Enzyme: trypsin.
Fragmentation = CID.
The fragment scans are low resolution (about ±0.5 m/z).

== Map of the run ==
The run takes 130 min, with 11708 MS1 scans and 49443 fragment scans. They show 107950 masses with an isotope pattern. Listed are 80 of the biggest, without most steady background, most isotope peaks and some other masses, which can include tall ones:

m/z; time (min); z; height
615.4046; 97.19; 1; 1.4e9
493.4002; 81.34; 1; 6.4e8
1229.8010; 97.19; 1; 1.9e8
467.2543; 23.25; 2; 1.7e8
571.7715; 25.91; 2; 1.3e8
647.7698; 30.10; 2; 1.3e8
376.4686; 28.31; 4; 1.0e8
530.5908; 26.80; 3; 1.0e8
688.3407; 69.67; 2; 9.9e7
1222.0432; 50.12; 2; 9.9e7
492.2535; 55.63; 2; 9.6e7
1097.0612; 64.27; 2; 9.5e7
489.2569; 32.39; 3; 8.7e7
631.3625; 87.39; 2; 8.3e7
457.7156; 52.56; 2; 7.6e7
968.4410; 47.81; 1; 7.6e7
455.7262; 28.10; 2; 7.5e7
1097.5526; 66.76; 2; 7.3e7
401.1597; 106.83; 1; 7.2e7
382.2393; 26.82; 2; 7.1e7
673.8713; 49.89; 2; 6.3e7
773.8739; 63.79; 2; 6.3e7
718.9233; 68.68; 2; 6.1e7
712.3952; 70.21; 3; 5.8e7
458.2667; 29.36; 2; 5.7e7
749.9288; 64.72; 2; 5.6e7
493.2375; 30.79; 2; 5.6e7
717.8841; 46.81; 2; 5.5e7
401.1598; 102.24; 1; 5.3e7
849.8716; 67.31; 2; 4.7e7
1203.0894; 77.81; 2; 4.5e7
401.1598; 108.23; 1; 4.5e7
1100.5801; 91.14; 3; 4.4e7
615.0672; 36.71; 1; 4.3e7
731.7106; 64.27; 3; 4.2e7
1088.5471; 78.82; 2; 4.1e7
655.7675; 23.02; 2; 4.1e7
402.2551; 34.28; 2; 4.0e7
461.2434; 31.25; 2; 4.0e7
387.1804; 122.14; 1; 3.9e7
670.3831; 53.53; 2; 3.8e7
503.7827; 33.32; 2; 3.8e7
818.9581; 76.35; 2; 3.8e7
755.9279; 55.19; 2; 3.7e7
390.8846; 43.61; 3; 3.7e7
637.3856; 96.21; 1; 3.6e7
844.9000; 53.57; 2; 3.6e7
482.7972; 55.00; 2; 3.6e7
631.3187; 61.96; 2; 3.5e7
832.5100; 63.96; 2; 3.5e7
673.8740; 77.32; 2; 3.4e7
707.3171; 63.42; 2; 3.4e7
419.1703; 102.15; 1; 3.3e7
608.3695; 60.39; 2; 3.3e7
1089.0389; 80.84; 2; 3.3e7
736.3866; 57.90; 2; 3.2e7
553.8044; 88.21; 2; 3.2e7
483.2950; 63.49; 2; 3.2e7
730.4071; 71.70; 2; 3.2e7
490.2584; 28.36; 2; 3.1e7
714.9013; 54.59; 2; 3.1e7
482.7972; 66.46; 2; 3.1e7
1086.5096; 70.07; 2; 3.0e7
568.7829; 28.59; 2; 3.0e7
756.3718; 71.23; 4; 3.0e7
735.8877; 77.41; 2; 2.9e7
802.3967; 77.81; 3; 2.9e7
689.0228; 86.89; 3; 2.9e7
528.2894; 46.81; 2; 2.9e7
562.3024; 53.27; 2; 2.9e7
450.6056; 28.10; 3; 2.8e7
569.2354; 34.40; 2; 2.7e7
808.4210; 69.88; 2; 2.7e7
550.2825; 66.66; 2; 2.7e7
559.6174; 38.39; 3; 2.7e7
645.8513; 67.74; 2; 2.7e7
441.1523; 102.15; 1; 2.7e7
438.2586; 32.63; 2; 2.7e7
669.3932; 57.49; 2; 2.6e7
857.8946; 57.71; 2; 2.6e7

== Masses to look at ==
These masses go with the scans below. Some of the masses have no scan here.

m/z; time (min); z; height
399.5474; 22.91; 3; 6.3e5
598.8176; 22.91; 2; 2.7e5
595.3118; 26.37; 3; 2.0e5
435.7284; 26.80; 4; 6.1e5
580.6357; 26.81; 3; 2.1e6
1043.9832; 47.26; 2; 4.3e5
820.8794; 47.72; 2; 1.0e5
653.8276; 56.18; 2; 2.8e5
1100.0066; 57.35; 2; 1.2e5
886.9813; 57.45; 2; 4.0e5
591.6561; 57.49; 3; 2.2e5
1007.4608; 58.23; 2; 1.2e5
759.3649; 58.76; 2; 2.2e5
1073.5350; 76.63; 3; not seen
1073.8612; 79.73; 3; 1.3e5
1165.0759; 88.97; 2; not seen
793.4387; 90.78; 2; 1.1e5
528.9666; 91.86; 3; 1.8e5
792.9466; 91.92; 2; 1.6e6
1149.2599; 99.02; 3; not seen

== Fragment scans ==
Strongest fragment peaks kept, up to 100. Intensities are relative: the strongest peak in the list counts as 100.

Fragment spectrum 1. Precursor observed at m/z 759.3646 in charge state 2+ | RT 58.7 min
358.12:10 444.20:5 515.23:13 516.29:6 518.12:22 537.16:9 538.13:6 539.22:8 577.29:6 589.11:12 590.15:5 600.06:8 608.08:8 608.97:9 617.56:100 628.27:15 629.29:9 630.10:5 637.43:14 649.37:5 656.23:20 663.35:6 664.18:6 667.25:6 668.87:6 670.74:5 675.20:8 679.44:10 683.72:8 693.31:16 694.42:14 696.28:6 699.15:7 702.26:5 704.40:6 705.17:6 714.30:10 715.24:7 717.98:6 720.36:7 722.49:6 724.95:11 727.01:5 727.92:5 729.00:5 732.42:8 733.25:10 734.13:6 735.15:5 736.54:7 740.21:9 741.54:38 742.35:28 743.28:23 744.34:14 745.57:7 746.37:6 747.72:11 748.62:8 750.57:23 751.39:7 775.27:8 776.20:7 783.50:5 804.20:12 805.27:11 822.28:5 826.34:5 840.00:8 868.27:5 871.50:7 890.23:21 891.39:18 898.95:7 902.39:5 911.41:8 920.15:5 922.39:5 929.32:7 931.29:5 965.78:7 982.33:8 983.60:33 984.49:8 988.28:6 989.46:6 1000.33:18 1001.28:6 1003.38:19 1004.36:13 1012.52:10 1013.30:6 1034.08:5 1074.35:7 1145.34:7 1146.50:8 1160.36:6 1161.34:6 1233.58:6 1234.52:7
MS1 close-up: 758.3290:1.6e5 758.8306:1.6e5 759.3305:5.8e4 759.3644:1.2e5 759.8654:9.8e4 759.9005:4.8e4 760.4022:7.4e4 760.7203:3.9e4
Peptide candidates: {"MLQAALDWAC(+57.02)GPGK": 0.99}
Peak assignments: 358.12: y(4) | 518.12: y(5) | 589.11: y(6) | 775.27: y(7) | 890.23: y(8) | 1003.38: y(9) | 1074.35: y(10) | 637.43: y(12)²⁺ | 444.20: b(4) | 515.23: b(5) | 628.27: b(6) | 929.32: b(8) | 1000.33: b(9) | 1160.36: b(10) | 911.41: b(8)-H2O | 982.33: b(9)-H2O | 590.15: y(6) iso1 | 1001.28: b(9) iso1 | 1004.36: y(9) iso1

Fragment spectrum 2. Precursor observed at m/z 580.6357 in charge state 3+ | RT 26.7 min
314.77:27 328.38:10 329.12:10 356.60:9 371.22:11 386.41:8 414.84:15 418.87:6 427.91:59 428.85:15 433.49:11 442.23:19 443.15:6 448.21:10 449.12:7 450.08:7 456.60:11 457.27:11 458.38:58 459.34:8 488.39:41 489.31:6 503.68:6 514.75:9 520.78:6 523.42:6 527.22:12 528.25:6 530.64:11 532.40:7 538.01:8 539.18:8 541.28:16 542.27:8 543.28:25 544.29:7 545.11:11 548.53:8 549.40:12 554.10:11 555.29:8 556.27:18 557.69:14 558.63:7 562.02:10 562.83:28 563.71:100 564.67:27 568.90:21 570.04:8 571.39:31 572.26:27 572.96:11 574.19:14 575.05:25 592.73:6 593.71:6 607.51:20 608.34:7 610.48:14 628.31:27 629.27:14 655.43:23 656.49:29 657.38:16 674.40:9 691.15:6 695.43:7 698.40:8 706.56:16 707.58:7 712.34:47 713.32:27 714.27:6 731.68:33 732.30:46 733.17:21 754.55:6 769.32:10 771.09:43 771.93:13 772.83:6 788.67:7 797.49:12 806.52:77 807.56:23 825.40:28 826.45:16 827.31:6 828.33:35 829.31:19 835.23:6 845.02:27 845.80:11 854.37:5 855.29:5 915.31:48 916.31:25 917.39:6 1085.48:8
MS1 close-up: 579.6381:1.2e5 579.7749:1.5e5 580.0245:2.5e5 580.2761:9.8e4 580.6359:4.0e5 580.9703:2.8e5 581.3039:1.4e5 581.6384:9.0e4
Peptide candidates: {"KAGAEVVGISGDDVASHK": 0.99}
Peak assignments: 371.22: y(3) | 442.23: y(4) | 541.28: y(5) | 828.33: y(8) | 414.84: y(8)²⁺ | 915.31: y(9) | 458.38: y(9)²⁺ | 514.75: y(10)²⁺ | 1085.48: y(11) | 592.73: y(12)²⁺ | 806.52: y(17)²⁺ | 457.27: b(5) | 556.27: b(6) | 655.43: b(7) | 712.34: b(8) | 825.40: b(9) | 543.28: y(11)²⁺ or b(12)²⁺ | 771.09: y(16)²⁺ or y(7) | 797.49: b(17)²⁺ or y(17)-H2O²⁺ | 443.15: y(4) iso1 | 713.32: b(8) iso1 | 826.45: b(9) iso1 | 829.31: y(8) iso1 | 916.31: y(9) iso1

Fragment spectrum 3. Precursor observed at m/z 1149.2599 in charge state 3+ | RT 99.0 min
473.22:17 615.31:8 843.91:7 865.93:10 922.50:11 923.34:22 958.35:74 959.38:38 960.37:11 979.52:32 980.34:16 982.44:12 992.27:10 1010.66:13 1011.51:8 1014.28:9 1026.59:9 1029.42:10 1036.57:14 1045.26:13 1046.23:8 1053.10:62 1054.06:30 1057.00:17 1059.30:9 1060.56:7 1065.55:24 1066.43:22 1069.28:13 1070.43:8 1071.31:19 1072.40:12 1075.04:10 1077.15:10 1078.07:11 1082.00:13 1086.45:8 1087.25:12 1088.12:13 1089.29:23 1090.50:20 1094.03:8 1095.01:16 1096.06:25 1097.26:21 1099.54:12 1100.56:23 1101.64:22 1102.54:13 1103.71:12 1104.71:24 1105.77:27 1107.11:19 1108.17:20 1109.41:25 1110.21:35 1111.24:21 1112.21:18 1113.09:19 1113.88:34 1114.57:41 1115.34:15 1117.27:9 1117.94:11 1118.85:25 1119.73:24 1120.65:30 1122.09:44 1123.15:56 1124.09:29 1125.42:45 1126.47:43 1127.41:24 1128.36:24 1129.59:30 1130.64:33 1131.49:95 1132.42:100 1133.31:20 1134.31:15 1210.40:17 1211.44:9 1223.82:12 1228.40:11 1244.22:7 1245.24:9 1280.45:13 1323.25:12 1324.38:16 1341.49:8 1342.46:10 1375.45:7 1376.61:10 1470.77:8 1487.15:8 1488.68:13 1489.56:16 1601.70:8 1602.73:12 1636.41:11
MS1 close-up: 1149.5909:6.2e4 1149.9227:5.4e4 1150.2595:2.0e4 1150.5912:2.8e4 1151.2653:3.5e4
Peptide candidates: {"SIGQASETLLEVLFLNNQLSGC(+57.02)LPC(+57.02)EVGQLR": 0.90}
Peak assignments: 473.22: y(4) | 958.35: y(8) | 1375.45: y(12) | 865.93: y(15)²⁺ | 923.34: y(16)²⁺ | 1053.10: y(18)²⁺ | 1223.82: y(21)²⁺ | 1280.45: y(22)²⁺ | 1129.59: b(11) | 1341.49: b(13) | 1601.70: b(15) | 1108.17: b(21)²⁺ | 1636.41: b(30)²⁺ | 982.44: b(10)-H2O | 979.52: y(17)²⁺ or b(18)²⁺ | 1488.68: y(13) or b(14) | 959.38: y(8) iso1

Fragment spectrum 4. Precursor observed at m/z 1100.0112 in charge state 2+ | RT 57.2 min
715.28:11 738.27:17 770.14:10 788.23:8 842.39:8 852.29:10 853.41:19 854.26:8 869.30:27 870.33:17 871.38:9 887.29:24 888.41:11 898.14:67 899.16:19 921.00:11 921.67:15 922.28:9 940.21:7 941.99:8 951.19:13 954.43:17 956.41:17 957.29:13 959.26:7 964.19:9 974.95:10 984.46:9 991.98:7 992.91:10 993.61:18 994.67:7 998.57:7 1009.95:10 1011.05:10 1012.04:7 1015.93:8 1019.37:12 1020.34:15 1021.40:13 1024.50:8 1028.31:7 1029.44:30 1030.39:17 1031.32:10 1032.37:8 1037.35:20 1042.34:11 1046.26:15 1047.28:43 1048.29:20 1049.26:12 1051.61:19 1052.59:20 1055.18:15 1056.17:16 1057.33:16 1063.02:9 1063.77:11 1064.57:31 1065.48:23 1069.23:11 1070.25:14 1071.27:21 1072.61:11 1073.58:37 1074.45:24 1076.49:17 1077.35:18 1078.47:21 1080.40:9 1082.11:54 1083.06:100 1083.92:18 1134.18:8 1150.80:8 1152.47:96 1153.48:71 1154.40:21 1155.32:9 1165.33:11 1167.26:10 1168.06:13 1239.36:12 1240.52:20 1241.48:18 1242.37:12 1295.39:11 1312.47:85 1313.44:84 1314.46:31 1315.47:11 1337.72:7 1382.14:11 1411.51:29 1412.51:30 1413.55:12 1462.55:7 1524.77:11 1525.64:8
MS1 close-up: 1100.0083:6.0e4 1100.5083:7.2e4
Peptide candidates: {"LTQDGC(+57.02)IVC(+57.02)PTTDSTFDLR": 0.99}
Peak assignments: 738.27: y(6) | 853.41: y(7) | 954.43: y(8) | 1152.47: y(10) | 1312.47: y(11) | 1411.51: y(12) | 788.23: b(7) | 887.29: b(8) | 1047.28: b(9) | 1037.35: y(9)-H2O | 770.14: b(7)-H2O | 869.30: b(8)-H2O | 854.26: y(7) iso1 | 888.41: b(8) iso1 | 1048.29: b(9) iso1 | 1153.48: y(10) iso1 | 1313.44: y(11) iso1 | 1412.51: y(12) iso1

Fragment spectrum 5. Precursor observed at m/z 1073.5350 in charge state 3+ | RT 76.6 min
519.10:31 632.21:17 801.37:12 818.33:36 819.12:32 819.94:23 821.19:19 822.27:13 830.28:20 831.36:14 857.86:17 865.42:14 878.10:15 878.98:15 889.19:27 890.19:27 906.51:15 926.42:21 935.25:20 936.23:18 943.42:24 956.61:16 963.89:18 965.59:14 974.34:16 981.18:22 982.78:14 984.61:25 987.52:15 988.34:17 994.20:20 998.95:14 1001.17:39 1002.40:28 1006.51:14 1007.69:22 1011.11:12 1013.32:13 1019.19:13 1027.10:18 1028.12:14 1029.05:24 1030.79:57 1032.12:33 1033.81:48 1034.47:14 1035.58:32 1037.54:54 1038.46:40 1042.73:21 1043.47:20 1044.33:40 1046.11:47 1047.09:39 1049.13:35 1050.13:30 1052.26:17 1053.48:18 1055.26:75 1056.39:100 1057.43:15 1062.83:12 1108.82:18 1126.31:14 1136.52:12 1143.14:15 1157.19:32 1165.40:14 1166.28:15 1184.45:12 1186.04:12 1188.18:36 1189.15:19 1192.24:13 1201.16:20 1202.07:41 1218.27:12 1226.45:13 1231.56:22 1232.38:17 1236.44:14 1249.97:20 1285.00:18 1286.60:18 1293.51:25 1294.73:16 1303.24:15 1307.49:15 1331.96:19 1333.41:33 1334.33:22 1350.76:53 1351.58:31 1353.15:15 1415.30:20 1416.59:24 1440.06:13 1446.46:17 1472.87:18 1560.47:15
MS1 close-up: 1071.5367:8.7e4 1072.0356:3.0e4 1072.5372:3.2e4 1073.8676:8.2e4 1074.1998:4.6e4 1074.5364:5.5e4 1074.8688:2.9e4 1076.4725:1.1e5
Peptide candidates: {"NQQVHTNGPVLDDQILLDSEIADAIENEK": 0.99}
Peak assignments: 519.10: y(4) | 632.21: y(5) | 818.33: y(7) | 889.19: y(8) | 1218.27: y(11) | 1333.41: y(12) | 1446.46: y(13) | 830.28: b(15)²⁺ | 943.42: b(17)²⁺ | 1001.17: b(18)²⁺ | 1044.33: b(19)²⁺ | 1165.40: b(21)²⁺ | 1201.16: b(22)²⁺ | 1350.76: b(25)²⁺ | 1415.30: b(26)²⁺ | 1035.58: y(28)³⁺ or b(19)-H2O²⁺ | 1334.33: y(12) iso1

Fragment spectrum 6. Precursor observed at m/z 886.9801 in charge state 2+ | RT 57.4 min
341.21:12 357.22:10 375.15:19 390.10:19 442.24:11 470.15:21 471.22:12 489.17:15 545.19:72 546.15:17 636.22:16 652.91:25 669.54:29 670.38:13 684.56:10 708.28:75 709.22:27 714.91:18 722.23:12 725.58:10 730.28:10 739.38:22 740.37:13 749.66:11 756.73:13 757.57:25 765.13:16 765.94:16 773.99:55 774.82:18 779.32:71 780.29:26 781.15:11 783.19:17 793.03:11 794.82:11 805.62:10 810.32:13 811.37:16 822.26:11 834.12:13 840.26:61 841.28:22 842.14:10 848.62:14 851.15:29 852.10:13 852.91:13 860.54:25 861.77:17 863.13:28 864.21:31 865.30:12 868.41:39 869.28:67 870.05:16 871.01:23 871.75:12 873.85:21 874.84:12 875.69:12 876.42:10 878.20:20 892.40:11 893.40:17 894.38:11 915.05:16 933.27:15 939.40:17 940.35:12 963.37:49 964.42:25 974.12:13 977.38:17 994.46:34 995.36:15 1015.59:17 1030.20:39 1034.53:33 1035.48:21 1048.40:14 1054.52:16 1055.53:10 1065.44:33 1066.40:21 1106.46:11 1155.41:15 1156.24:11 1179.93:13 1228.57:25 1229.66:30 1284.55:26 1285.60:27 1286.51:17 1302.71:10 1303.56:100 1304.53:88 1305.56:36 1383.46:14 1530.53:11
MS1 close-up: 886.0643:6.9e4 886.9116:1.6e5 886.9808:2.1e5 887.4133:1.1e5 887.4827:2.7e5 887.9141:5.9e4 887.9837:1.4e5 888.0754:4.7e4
Peptide candidates: {"IINEPTAAALAYGLNNK": 0.99}
Peak assignments: 375.15: y(3) | 545.19: y(5) | 708.28: y(6) | 779.32: y(7) | 892.40: y(8) | 963.37: y(9) | 1034.53: y(10) | 1303.56: y(13) | 773.99: y(15)²⁺ | 341.21: b(3) | 470.15: b(4) | 739.38: b(7) | 810.32: b(8) | 994.46: b(10) | 1065.44: b(11) | 1228.57: b(12) | 1285.60: b(13) | 722.23: b(7)-NH3 | 442.24: a(4) | 546.15: y(5) iso1 | 709.22: y(6) iso1 | 740.37: b(7) iso1 | 780.29: y(7) iso1 | 964.42: y(9) iso1 | 995.36: b(10) iso1 | 1035.48: y(10) iso1 | 1066.40: b(11) iso1 | 1286.51: b(13) iso1 | 1304.53: y(13) iso1

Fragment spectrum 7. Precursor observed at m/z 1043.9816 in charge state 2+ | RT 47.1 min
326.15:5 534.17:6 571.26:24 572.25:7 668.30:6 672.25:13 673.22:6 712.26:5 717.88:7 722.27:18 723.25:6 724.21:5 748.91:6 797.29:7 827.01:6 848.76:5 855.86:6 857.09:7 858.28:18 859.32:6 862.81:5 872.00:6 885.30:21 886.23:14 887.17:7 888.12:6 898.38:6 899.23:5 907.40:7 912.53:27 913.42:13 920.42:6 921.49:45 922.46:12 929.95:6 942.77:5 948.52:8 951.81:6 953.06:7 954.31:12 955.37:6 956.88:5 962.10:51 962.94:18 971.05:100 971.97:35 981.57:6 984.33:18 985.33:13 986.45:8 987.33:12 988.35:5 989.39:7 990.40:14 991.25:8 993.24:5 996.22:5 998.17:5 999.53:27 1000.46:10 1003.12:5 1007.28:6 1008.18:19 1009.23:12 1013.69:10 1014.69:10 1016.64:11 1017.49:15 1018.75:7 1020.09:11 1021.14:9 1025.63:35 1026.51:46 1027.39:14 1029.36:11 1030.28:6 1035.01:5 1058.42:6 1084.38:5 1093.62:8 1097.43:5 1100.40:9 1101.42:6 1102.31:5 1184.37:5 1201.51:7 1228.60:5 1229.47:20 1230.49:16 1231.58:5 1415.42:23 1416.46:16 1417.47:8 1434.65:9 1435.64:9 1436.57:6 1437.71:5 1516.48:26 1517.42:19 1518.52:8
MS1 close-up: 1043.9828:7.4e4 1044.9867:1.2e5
Peptide candidates: {"LDRPADETMAEGETPEVVGA": 0.99}
Peak assignments: 571.26: y(6) | 672.25: y(7) | 858.28: y(9) | 987.33: y(10) | 1058.42: y(11) | 929.95: y(18)²⁺ | 668.30: b(6) | 797.29: b(7) | 898.38: b(8) | 1029.36: b(9) | 1100.40: b(10) | 1229.47: b(11) | 1415.42: b(13) | 1516.48: b(14) | 921.49: b(17)²⁺ | 971.05: b(18)²⁺ | 999.53: b(19)²⁺ | 1035.01: precursor-H2O²⁺ | 572.25: y(6) iso1 | 673.22: y(7) iso1 | 859.32: y(9) iso1 | 988.35: y(10) iso1 | 1030.28: b(9) iso1 | 1101.42: b(10) iso1 | 1230.49: b(11) iso1 | 1416.46: b(13) iso1 | 1517.42: b(14) iso1

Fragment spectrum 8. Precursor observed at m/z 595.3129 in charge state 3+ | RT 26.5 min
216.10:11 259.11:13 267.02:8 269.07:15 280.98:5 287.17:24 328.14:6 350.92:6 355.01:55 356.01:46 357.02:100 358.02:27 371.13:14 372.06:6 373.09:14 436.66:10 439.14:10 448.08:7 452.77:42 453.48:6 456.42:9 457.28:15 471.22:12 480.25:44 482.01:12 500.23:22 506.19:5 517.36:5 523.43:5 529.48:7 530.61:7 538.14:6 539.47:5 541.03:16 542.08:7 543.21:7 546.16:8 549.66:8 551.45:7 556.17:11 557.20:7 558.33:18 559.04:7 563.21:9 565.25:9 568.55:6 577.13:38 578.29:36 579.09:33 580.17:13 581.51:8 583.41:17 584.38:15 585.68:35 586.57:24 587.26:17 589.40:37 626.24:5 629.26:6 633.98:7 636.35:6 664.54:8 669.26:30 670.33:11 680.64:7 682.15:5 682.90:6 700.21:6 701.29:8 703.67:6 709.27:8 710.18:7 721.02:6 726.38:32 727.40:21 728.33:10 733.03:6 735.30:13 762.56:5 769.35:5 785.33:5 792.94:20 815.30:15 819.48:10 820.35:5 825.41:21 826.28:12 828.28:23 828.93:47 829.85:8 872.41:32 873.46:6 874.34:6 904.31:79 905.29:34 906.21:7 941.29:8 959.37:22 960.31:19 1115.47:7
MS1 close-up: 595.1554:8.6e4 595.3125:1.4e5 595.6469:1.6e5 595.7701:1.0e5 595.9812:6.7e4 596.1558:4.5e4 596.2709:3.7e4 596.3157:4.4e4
Peptide candidates: {"KAGAEVIGVSGDTVESHK": 0.99}
Peak assignments: 371.13: y(3) | 500.23: y(4) | 815.30: y(7) | 872.41: y(8) | 436.66: y(8)²⁺ | 959.37: y(9) | 480.25: y(9)²⁺ | 1115.47: y(11) | 558.33: y(11)²⁺ | 664.54: y(13)²⁺ | 792.94: y(16)²⁺ | 828.28: y(17)²⁺ | 328.14: b(4) | 556.17: b(6) | 669.26: b(7) | 726.38: b(8) | 825.41: b(9) | 439.14: b(5)-H2O | 819.48: b(17)²⁺ or y(17)-H2O²⁺ | 589.40: precursor-H2O³⁺ | 670.33: b(7) iso1 | 826.28: b(9) iso1 | 873.46: y(8) iso1

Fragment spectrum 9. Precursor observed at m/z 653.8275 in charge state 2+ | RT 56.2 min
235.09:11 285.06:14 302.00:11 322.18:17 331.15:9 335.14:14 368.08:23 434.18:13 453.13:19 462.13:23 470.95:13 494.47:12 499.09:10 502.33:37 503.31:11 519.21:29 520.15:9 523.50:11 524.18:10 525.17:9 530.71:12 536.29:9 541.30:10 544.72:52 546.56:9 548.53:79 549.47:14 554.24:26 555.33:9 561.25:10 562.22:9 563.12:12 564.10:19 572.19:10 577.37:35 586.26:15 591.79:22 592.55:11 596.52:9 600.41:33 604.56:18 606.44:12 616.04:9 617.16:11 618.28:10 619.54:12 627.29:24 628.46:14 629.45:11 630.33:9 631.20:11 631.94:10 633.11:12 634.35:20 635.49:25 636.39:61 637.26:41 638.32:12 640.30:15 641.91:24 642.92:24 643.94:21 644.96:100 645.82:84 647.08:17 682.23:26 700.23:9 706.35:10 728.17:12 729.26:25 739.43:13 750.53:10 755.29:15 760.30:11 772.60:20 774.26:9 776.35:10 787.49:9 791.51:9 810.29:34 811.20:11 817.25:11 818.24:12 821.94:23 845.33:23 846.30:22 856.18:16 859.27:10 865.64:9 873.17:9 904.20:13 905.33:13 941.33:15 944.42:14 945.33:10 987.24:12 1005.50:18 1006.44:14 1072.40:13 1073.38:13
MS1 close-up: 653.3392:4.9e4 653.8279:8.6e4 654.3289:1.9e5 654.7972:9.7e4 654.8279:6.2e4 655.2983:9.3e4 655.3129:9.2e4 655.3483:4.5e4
Peptide candidates: {"WDTSGLQGMALK": 0.99}
Peak assignments: 331.15: y(3) | 519.21: y(5) | 760.30: y(7) | 817.25: y(8) | 1005.50: y(10) | 302.00: b(2) | 845.33: b(8) | 462.13: y(4) or a(4) | 644.96: precursor-H2O²⁺ | 520.15: y(5) iso1 | 1006.44: y(10) iso1

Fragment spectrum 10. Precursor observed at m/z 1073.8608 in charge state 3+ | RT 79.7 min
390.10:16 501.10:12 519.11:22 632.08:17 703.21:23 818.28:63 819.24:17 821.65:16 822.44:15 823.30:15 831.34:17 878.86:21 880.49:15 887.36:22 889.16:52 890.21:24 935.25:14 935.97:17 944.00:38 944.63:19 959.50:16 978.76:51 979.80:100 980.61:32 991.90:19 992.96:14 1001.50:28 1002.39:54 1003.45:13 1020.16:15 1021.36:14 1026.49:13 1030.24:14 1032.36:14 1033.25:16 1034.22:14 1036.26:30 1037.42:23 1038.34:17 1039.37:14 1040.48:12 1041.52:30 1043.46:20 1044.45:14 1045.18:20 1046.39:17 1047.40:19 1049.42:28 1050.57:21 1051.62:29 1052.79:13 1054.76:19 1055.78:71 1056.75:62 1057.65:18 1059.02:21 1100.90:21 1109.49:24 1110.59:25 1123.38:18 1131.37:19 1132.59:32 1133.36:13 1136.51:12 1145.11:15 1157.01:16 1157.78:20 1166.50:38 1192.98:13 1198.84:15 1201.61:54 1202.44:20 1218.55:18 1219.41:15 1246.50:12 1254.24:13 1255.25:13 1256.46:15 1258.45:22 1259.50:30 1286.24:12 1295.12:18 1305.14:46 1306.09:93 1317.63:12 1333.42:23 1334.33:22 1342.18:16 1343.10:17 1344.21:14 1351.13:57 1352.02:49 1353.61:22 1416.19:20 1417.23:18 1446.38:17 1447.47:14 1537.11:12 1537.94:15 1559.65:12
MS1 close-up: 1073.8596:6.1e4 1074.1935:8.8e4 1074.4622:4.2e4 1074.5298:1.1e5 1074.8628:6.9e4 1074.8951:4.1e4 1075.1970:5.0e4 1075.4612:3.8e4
Relative to scan 5, this peptide measures about 0.98 Da heavier. The peaks in common include that scan's b(22)²⁺, b(25)²⁺, y(4), y(5), y(7), y(8), y(11) and y(12).
Peptide candidates: {"NQQVHTN(+0.98)GPVLDDQILLDSEIADAIENEK": 0.70, "N(+0.98)QQVHTNGPVLDDQILLDSEIADAIENEK": 0.15}
Peak assignments (top candidate): 390.10: y(3) | 519.11: y(4) | 632.08: y(5) | 703.21: y(6) | 818.28: y(7) | 889.16: y(8) | 1002.39: y(9) | 1131.37: y(10) | 1218.55: y(11) | 1333.42: y(12) | 1559.65: y(14) | 1256.46: y(23)²⁺ | 823.30: b(7) | 880.49: b(8) | 887.36: b(16)²⁺ | 944.00: b(17)²⁺ | 1001.50: b(18)²⁺ | 1045.18: b(19)²⁺ | 1109.49: b(20)²⁺ | 1166.50: b(21)²⁺ | 1201.61: b(22)²⁺ | 1351.13: b(25)²⁺ | 1537.11: b(28)²⁺ | 501.10: y(4)-H2O | 819.24: y(7) iso1 | 890.21: y(8) iso1 | 1003.45: y(9) iso1 | 1219.41: y(11) iso1 | 1334.33: y(12) iso1

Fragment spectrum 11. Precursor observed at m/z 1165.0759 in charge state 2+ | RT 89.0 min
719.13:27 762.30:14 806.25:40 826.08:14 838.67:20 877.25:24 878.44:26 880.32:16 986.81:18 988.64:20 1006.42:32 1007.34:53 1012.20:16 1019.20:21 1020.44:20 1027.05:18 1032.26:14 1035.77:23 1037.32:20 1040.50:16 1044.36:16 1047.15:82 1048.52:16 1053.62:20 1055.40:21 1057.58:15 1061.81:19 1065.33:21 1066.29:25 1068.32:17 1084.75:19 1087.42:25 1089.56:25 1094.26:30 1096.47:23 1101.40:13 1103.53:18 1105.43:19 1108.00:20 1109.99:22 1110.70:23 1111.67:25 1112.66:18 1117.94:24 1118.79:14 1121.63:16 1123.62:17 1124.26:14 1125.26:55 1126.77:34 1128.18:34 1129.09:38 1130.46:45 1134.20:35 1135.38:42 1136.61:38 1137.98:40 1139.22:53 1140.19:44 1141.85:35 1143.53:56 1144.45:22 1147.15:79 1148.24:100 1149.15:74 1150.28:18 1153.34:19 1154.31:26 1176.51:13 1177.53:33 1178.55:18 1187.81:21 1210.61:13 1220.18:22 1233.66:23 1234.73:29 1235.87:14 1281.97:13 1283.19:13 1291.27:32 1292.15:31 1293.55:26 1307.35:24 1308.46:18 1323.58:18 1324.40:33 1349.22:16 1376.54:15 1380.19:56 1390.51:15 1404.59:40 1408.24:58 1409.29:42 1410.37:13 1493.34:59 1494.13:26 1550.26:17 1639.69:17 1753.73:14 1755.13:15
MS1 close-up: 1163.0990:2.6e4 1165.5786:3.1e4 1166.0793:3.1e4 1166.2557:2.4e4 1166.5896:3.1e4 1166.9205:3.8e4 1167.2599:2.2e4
Peptide candidates: {"YEAVIDAYLDGLEASGLSDLSK": 0.90}
Peak assignments: 806.25: y(8) | 1006.42: y(10) | 1176.51: y(12) | 1404.59: y(14) | 1753.73: y(17) | 1019.20: y(20)²⁺ | 762.30: b(7) | 1210.61: b(11) | 1323.58: b(12)

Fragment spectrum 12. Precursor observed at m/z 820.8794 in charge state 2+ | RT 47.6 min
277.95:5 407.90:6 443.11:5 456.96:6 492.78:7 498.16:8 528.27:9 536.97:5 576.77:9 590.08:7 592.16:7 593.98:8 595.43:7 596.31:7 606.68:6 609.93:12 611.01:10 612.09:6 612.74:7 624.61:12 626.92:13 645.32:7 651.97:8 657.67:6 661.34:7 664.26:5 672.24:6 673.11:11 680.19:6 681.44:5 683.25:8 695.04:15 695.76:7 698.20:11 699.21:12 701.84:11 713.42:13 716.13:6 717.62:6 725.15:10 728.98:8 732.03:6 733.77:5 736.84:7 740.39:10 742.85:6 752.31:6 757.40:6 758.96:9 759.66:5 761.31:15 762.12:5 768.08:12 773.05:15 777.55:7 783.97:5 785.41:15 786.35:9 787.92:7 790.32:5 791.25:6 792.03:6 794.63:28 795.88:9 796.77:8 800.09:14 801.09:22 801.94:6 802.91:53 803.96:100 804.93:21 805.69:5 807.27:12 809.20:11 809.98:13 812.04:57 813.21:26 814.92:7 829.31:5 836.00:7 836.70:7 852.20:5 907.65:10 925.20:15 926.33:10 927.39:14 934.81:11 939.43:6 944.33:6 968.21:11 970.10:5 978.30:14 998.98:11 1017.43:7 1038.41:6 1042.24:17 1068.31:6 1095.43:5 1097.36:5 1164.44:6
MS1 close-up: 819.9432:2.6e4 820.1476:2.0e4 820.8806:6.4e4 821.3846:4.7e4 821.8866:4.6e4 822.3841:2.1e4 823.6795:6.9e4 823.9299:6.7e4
Peptide candidates: {"EASEEGLISTSQMMK": 0.90}
Peak assignments: 277.95: y(2) | 536.97: y(4) | 725.15: y(6) | 925.20: y(8) | 1038.41: y(9) | 1095.43: y(10) | 716.13: b(7) | 829.31: b(8) | 1017.43: b(10) | 698.20: b(7)-H2O | 926.33: y(8) iso1

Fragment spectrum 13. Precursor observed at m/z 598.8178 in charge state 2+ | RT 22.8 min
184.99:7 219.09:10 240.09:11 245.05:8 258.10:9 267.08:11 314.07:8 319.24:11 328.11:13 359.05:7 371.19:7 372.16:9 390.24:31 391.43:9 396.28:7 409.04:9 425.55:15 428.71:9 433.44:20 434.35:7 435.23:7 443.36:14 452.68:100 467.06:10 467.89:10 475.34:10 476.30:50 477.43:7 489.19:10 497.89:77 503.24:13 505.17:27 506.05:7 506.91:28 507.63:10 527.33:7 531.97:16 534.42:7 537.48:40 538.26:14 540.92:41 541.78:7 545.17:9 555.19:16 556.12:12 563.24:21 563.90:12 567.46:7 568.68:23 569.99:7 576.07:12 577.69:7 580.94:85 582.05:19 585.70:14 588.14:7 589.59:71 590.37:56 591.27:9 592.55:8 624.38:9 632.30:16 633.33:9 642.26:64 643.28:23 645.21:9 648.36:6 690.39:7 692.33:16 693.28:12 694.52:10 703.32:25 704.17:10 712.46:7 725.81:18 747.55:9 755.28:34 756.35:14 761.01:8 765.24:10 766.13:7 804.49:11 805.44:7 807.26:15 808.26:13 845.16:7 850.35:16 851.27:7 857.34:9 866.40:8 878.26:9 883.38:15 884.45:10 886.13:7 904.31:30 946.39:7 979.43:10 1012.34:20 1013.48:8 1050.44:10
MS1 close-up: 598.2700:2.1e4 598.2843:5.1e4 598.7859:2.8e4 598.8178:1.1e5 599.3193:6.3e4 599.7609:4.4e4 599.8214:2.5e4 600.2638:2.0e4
Peptide candidates: {"ALEQLHDATAK": 0.99}
Peak assignments: 319.24: y(3) | 390.24: y(4) | 505.17: y(5) | 642.26: y(6) | 755.28: y(7) | 883.38: y(8) | 1012.34: y(9) | 506.91: y(9)²⁺ | 563.24: y(10)²⁺ | 184.99: b(2) | 314.07: b(3) | 555.19: b(5) | 692.33: b(6) | 807.26: b(7) | 979.43: b(9) | 1050.44: b(10) | 372.16: y(4)-H2O | 866.40: y(8)-NH3 | 527.33: a(5) | 589.59: precursor-H2O²⁺ | 391.43: y(4) iso1 | 506.05: y(5) iso1 | 643.28: y(6) iso1 | 756.35: y(7) iso1 | 884.45: y(8) iso1 | 1013.48: y(9) iso1

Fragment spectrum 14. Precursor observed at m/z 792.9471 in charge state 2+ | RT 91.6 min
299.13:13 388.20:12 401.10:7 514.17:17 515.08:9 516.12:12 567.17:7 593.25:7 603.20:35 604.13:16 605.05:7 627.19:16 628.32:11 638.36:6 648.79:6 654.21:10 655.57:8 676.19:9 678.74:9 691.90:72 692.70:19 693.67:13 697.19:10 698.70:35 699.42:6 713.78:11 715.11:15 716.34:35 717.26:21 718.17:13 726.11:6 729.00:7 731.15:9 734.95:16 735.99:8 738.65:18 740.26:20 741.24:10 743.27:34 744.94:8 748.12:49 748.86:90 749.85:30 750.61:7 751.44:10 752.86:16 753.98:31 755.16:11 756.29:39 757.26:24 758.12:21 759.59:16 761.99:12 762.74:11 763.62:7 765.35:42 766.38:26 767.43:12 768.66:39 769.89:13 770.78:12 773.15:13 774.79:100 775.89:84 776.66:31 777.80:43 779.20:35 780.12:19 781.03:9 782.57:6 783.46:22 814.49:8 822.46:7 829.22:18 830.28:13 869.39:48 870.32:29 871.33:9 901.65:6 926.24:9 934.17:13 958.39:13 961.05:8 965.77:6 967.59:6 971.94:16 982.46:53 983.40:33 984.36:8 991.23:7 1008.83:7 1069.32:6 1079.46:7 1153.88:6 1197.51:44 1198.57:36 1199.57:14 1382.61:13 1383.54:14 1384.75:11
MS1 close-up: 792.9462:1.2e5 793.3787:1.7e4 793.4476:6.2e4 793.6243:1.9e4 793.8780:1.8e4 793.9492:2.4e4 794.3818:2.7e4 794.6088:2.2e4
Peptide candidates: {"ITGEILEIISGANALA": 0.99}
Peak assignments: 388.20: y(4) | 516.12: y(6) | 603.20: y(7) | 716.34: y(8) | 958.39: y(10) | 401.10: b(4) | 514.17: b(5) | 627.19: b(6) | 756.29: b(7) | 869.39: b(8) | 982.46: b(9) | 1197.51: b(12) | 1382.61: b(14) | 699.42: y(8)-NH3 | 604.13: y(7) iso1 | 717.26: y(8) iso1 | 757.26: b(7) iso1 | 870.32: b(8) iso1 | 983.40: b(9) iso1 | 1198.57: b(12) iso1 | 1383.54: b(14) iso1

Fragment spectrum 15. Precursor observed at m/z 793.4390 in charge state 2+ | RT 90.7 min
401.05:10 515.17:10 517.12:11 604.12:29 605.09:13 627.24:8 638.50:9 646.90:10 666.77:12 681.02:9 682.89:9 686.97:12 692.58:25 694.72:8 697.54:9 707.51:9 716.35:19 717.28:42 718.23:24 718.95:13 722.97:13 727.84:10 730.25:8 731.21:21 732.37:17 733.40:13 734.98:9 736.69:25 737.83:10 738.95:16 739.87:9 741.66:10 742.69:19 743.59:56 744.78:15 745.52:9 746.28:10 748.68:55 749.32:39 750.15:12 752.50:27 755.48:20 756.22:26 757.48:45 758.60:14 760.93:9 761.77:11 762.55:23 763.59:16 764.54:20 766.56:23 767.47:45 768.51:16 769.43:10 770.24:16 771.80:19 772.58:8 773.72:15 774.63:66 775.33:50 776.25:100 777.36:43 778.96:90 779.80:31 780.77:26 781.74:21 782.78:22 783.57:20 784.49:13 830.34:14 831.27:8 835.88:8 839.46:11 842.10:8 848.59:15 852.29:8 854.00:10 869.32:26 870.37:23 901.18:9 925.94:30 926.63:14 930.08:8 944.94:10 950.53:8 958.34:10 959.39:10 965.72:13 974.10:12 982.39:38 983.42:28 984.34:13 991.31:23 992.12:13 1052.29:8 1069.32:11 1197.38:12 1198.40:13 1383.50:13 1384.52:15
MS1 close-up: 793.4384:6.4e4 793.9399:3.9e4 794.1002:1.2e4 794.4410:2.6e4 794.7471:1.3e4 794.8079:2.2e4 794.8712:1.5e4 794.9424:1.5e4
Against scan 14, this peptide measures about 0.98 Da heavier. Shared peaks include that scan's b(4), b(6), b(7), b(8) and b(9).
Peptide candidates: {"ITGEILEIISGAN(+0.98)ALA": 0.70}
Peak assignments: 517.12: y(6) | 604.12: y(7) | 717.28: y(8) | 830.34: y(9) | 959.39: y(10) | 401.05: b(4) | 627.24: b(6) | 756.22: b(7) | 869.32: b(8) | 982.39: b(9) | 1383.50: b(14) | 605.09: y(7) iso1 | 718.23: y(8) iso1 | 831.27: y(9) iso1 | 983.42: b(9) iso1

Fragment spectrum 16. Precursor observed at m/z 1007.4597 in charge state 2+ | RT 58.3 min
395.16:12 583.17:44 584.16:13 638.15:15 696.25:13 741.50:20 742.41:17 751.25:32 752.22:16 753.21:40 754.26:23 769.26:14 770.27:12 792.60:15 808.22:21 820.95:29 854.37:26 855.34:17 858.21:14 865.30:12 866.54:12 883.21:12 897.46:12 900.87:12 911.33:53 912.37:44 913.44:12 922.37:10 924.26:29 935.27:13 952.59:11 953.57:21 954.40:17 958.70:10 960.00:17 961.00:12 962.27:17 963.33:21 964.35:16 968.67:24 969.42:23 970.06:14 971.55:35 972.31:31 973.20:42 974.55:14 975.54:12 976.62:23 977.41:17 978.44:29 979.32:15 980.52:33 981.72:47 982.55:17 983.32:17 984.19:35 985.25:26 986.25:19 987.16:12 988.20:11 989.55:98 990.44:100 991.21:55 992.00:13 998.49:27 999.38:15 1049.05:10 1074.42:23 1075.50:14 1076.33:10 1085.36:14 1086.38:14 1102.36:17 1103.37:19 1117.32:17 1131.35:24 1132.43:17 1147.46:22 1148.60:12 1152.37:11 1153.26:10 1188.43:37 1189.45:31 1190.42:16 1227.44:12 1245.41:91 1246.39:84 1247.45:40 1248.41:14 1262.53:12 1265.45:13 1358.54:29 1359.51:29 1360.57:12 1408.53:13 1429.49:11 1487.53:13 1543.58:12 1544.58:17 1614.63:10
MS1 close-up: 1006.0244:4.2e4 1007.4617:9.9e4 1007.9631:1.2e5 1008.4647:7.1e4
Peptide candidates: {"YGSYGGALGGGYGTGLGMYGR": 0.99}
Peak assignments: 395.16: y(3) | 583.17: y(5) | 696.25: y(6) | 753.21: y(7) | 854.37: y(8) | 911.33: y(9) | 1074.42: y(10) | 1131.35: y(11) | 1188.43: y(12) | 1245.41: y(13) | 1358.54: y(14) | 1429.49: y(15) | 1543.58: y(17) | 897.46: y(19)²⁺ | 769.26: b(8) | 883.21: b(10) | 1103.37: b(12) | 1227.44: y(13)-H2O | 638.15: b(7)-H2O | 751.25: b(8)-H2O | 808.22: b(9)-H2O | 865.30: b(10)-H2O | 922.37: b(11)-H2O | 1085.36: b(12)-H2O | 998.49: precursor-H2O²⁺ | 584.16: y(5) iso1 | 752.22: b(8)-H2O iso1 | 754.26: y(7) iso1 | 855.34: y(8) iso1 | 1075.50: y(10) iso1 | 1132.43: y(11) iso1 | 1189.45: y(12) iso1 | 1246.39: y(13) iso1 | 1359.51: y(14) iso1

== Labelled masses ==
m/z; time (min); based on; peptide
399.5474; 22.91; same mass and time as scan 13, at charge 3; ALEQLHDATAK
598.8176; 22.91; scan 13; ALEQLHDATAK
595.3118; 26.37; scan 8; KAGAEVIGVSGDTVESHK
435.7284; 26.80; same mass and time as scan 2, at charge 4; KAGAEVVGISGDDVASHK
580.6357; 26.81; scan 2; KAGAEVVGISGDDVASHK
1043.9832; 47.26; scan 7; LDRPADETMAEGETPEVVGA
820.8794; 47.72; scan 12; EASEEGLISTSQMMK
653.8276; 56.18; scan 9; WDTSGLQGMALK
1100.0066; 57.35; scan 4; LTQDGC(+57.02)IVC(+57.02)PTTDSTFDLR
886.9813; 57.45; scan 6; IINEPTAAALAYGLNNK
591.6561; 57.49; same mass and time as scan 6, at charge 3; IINEPTAAALAYGLNNK
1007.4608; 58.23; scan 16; YGSYGGALGGGYGTGLGMYGR
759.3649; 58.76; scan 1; MLQAALDWAC(+57.02)GPGK
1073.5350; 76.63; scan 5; NQQVHTNGPVLDDQILLDSEIADAIENEK
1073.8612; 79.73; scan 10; NQQVHTN(+0.98)GPVLDDQILLDSEIADAIENEK (site uncertain)
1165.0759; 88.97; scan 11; YEAVIDAYLDGLEASGLSDLSK
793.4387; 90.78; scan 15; ITGEILEIISGAN(+0.98)ALA (uncertain)
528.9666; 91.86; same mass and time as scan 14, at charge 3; ITGEILEIISGANALA
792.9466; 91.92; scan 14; ITGEILEIISGANALA
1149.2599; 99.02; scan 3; SIGQASETLLEVLFLNNQLSGC(+57.02)LPC(+57.02)EVGQLR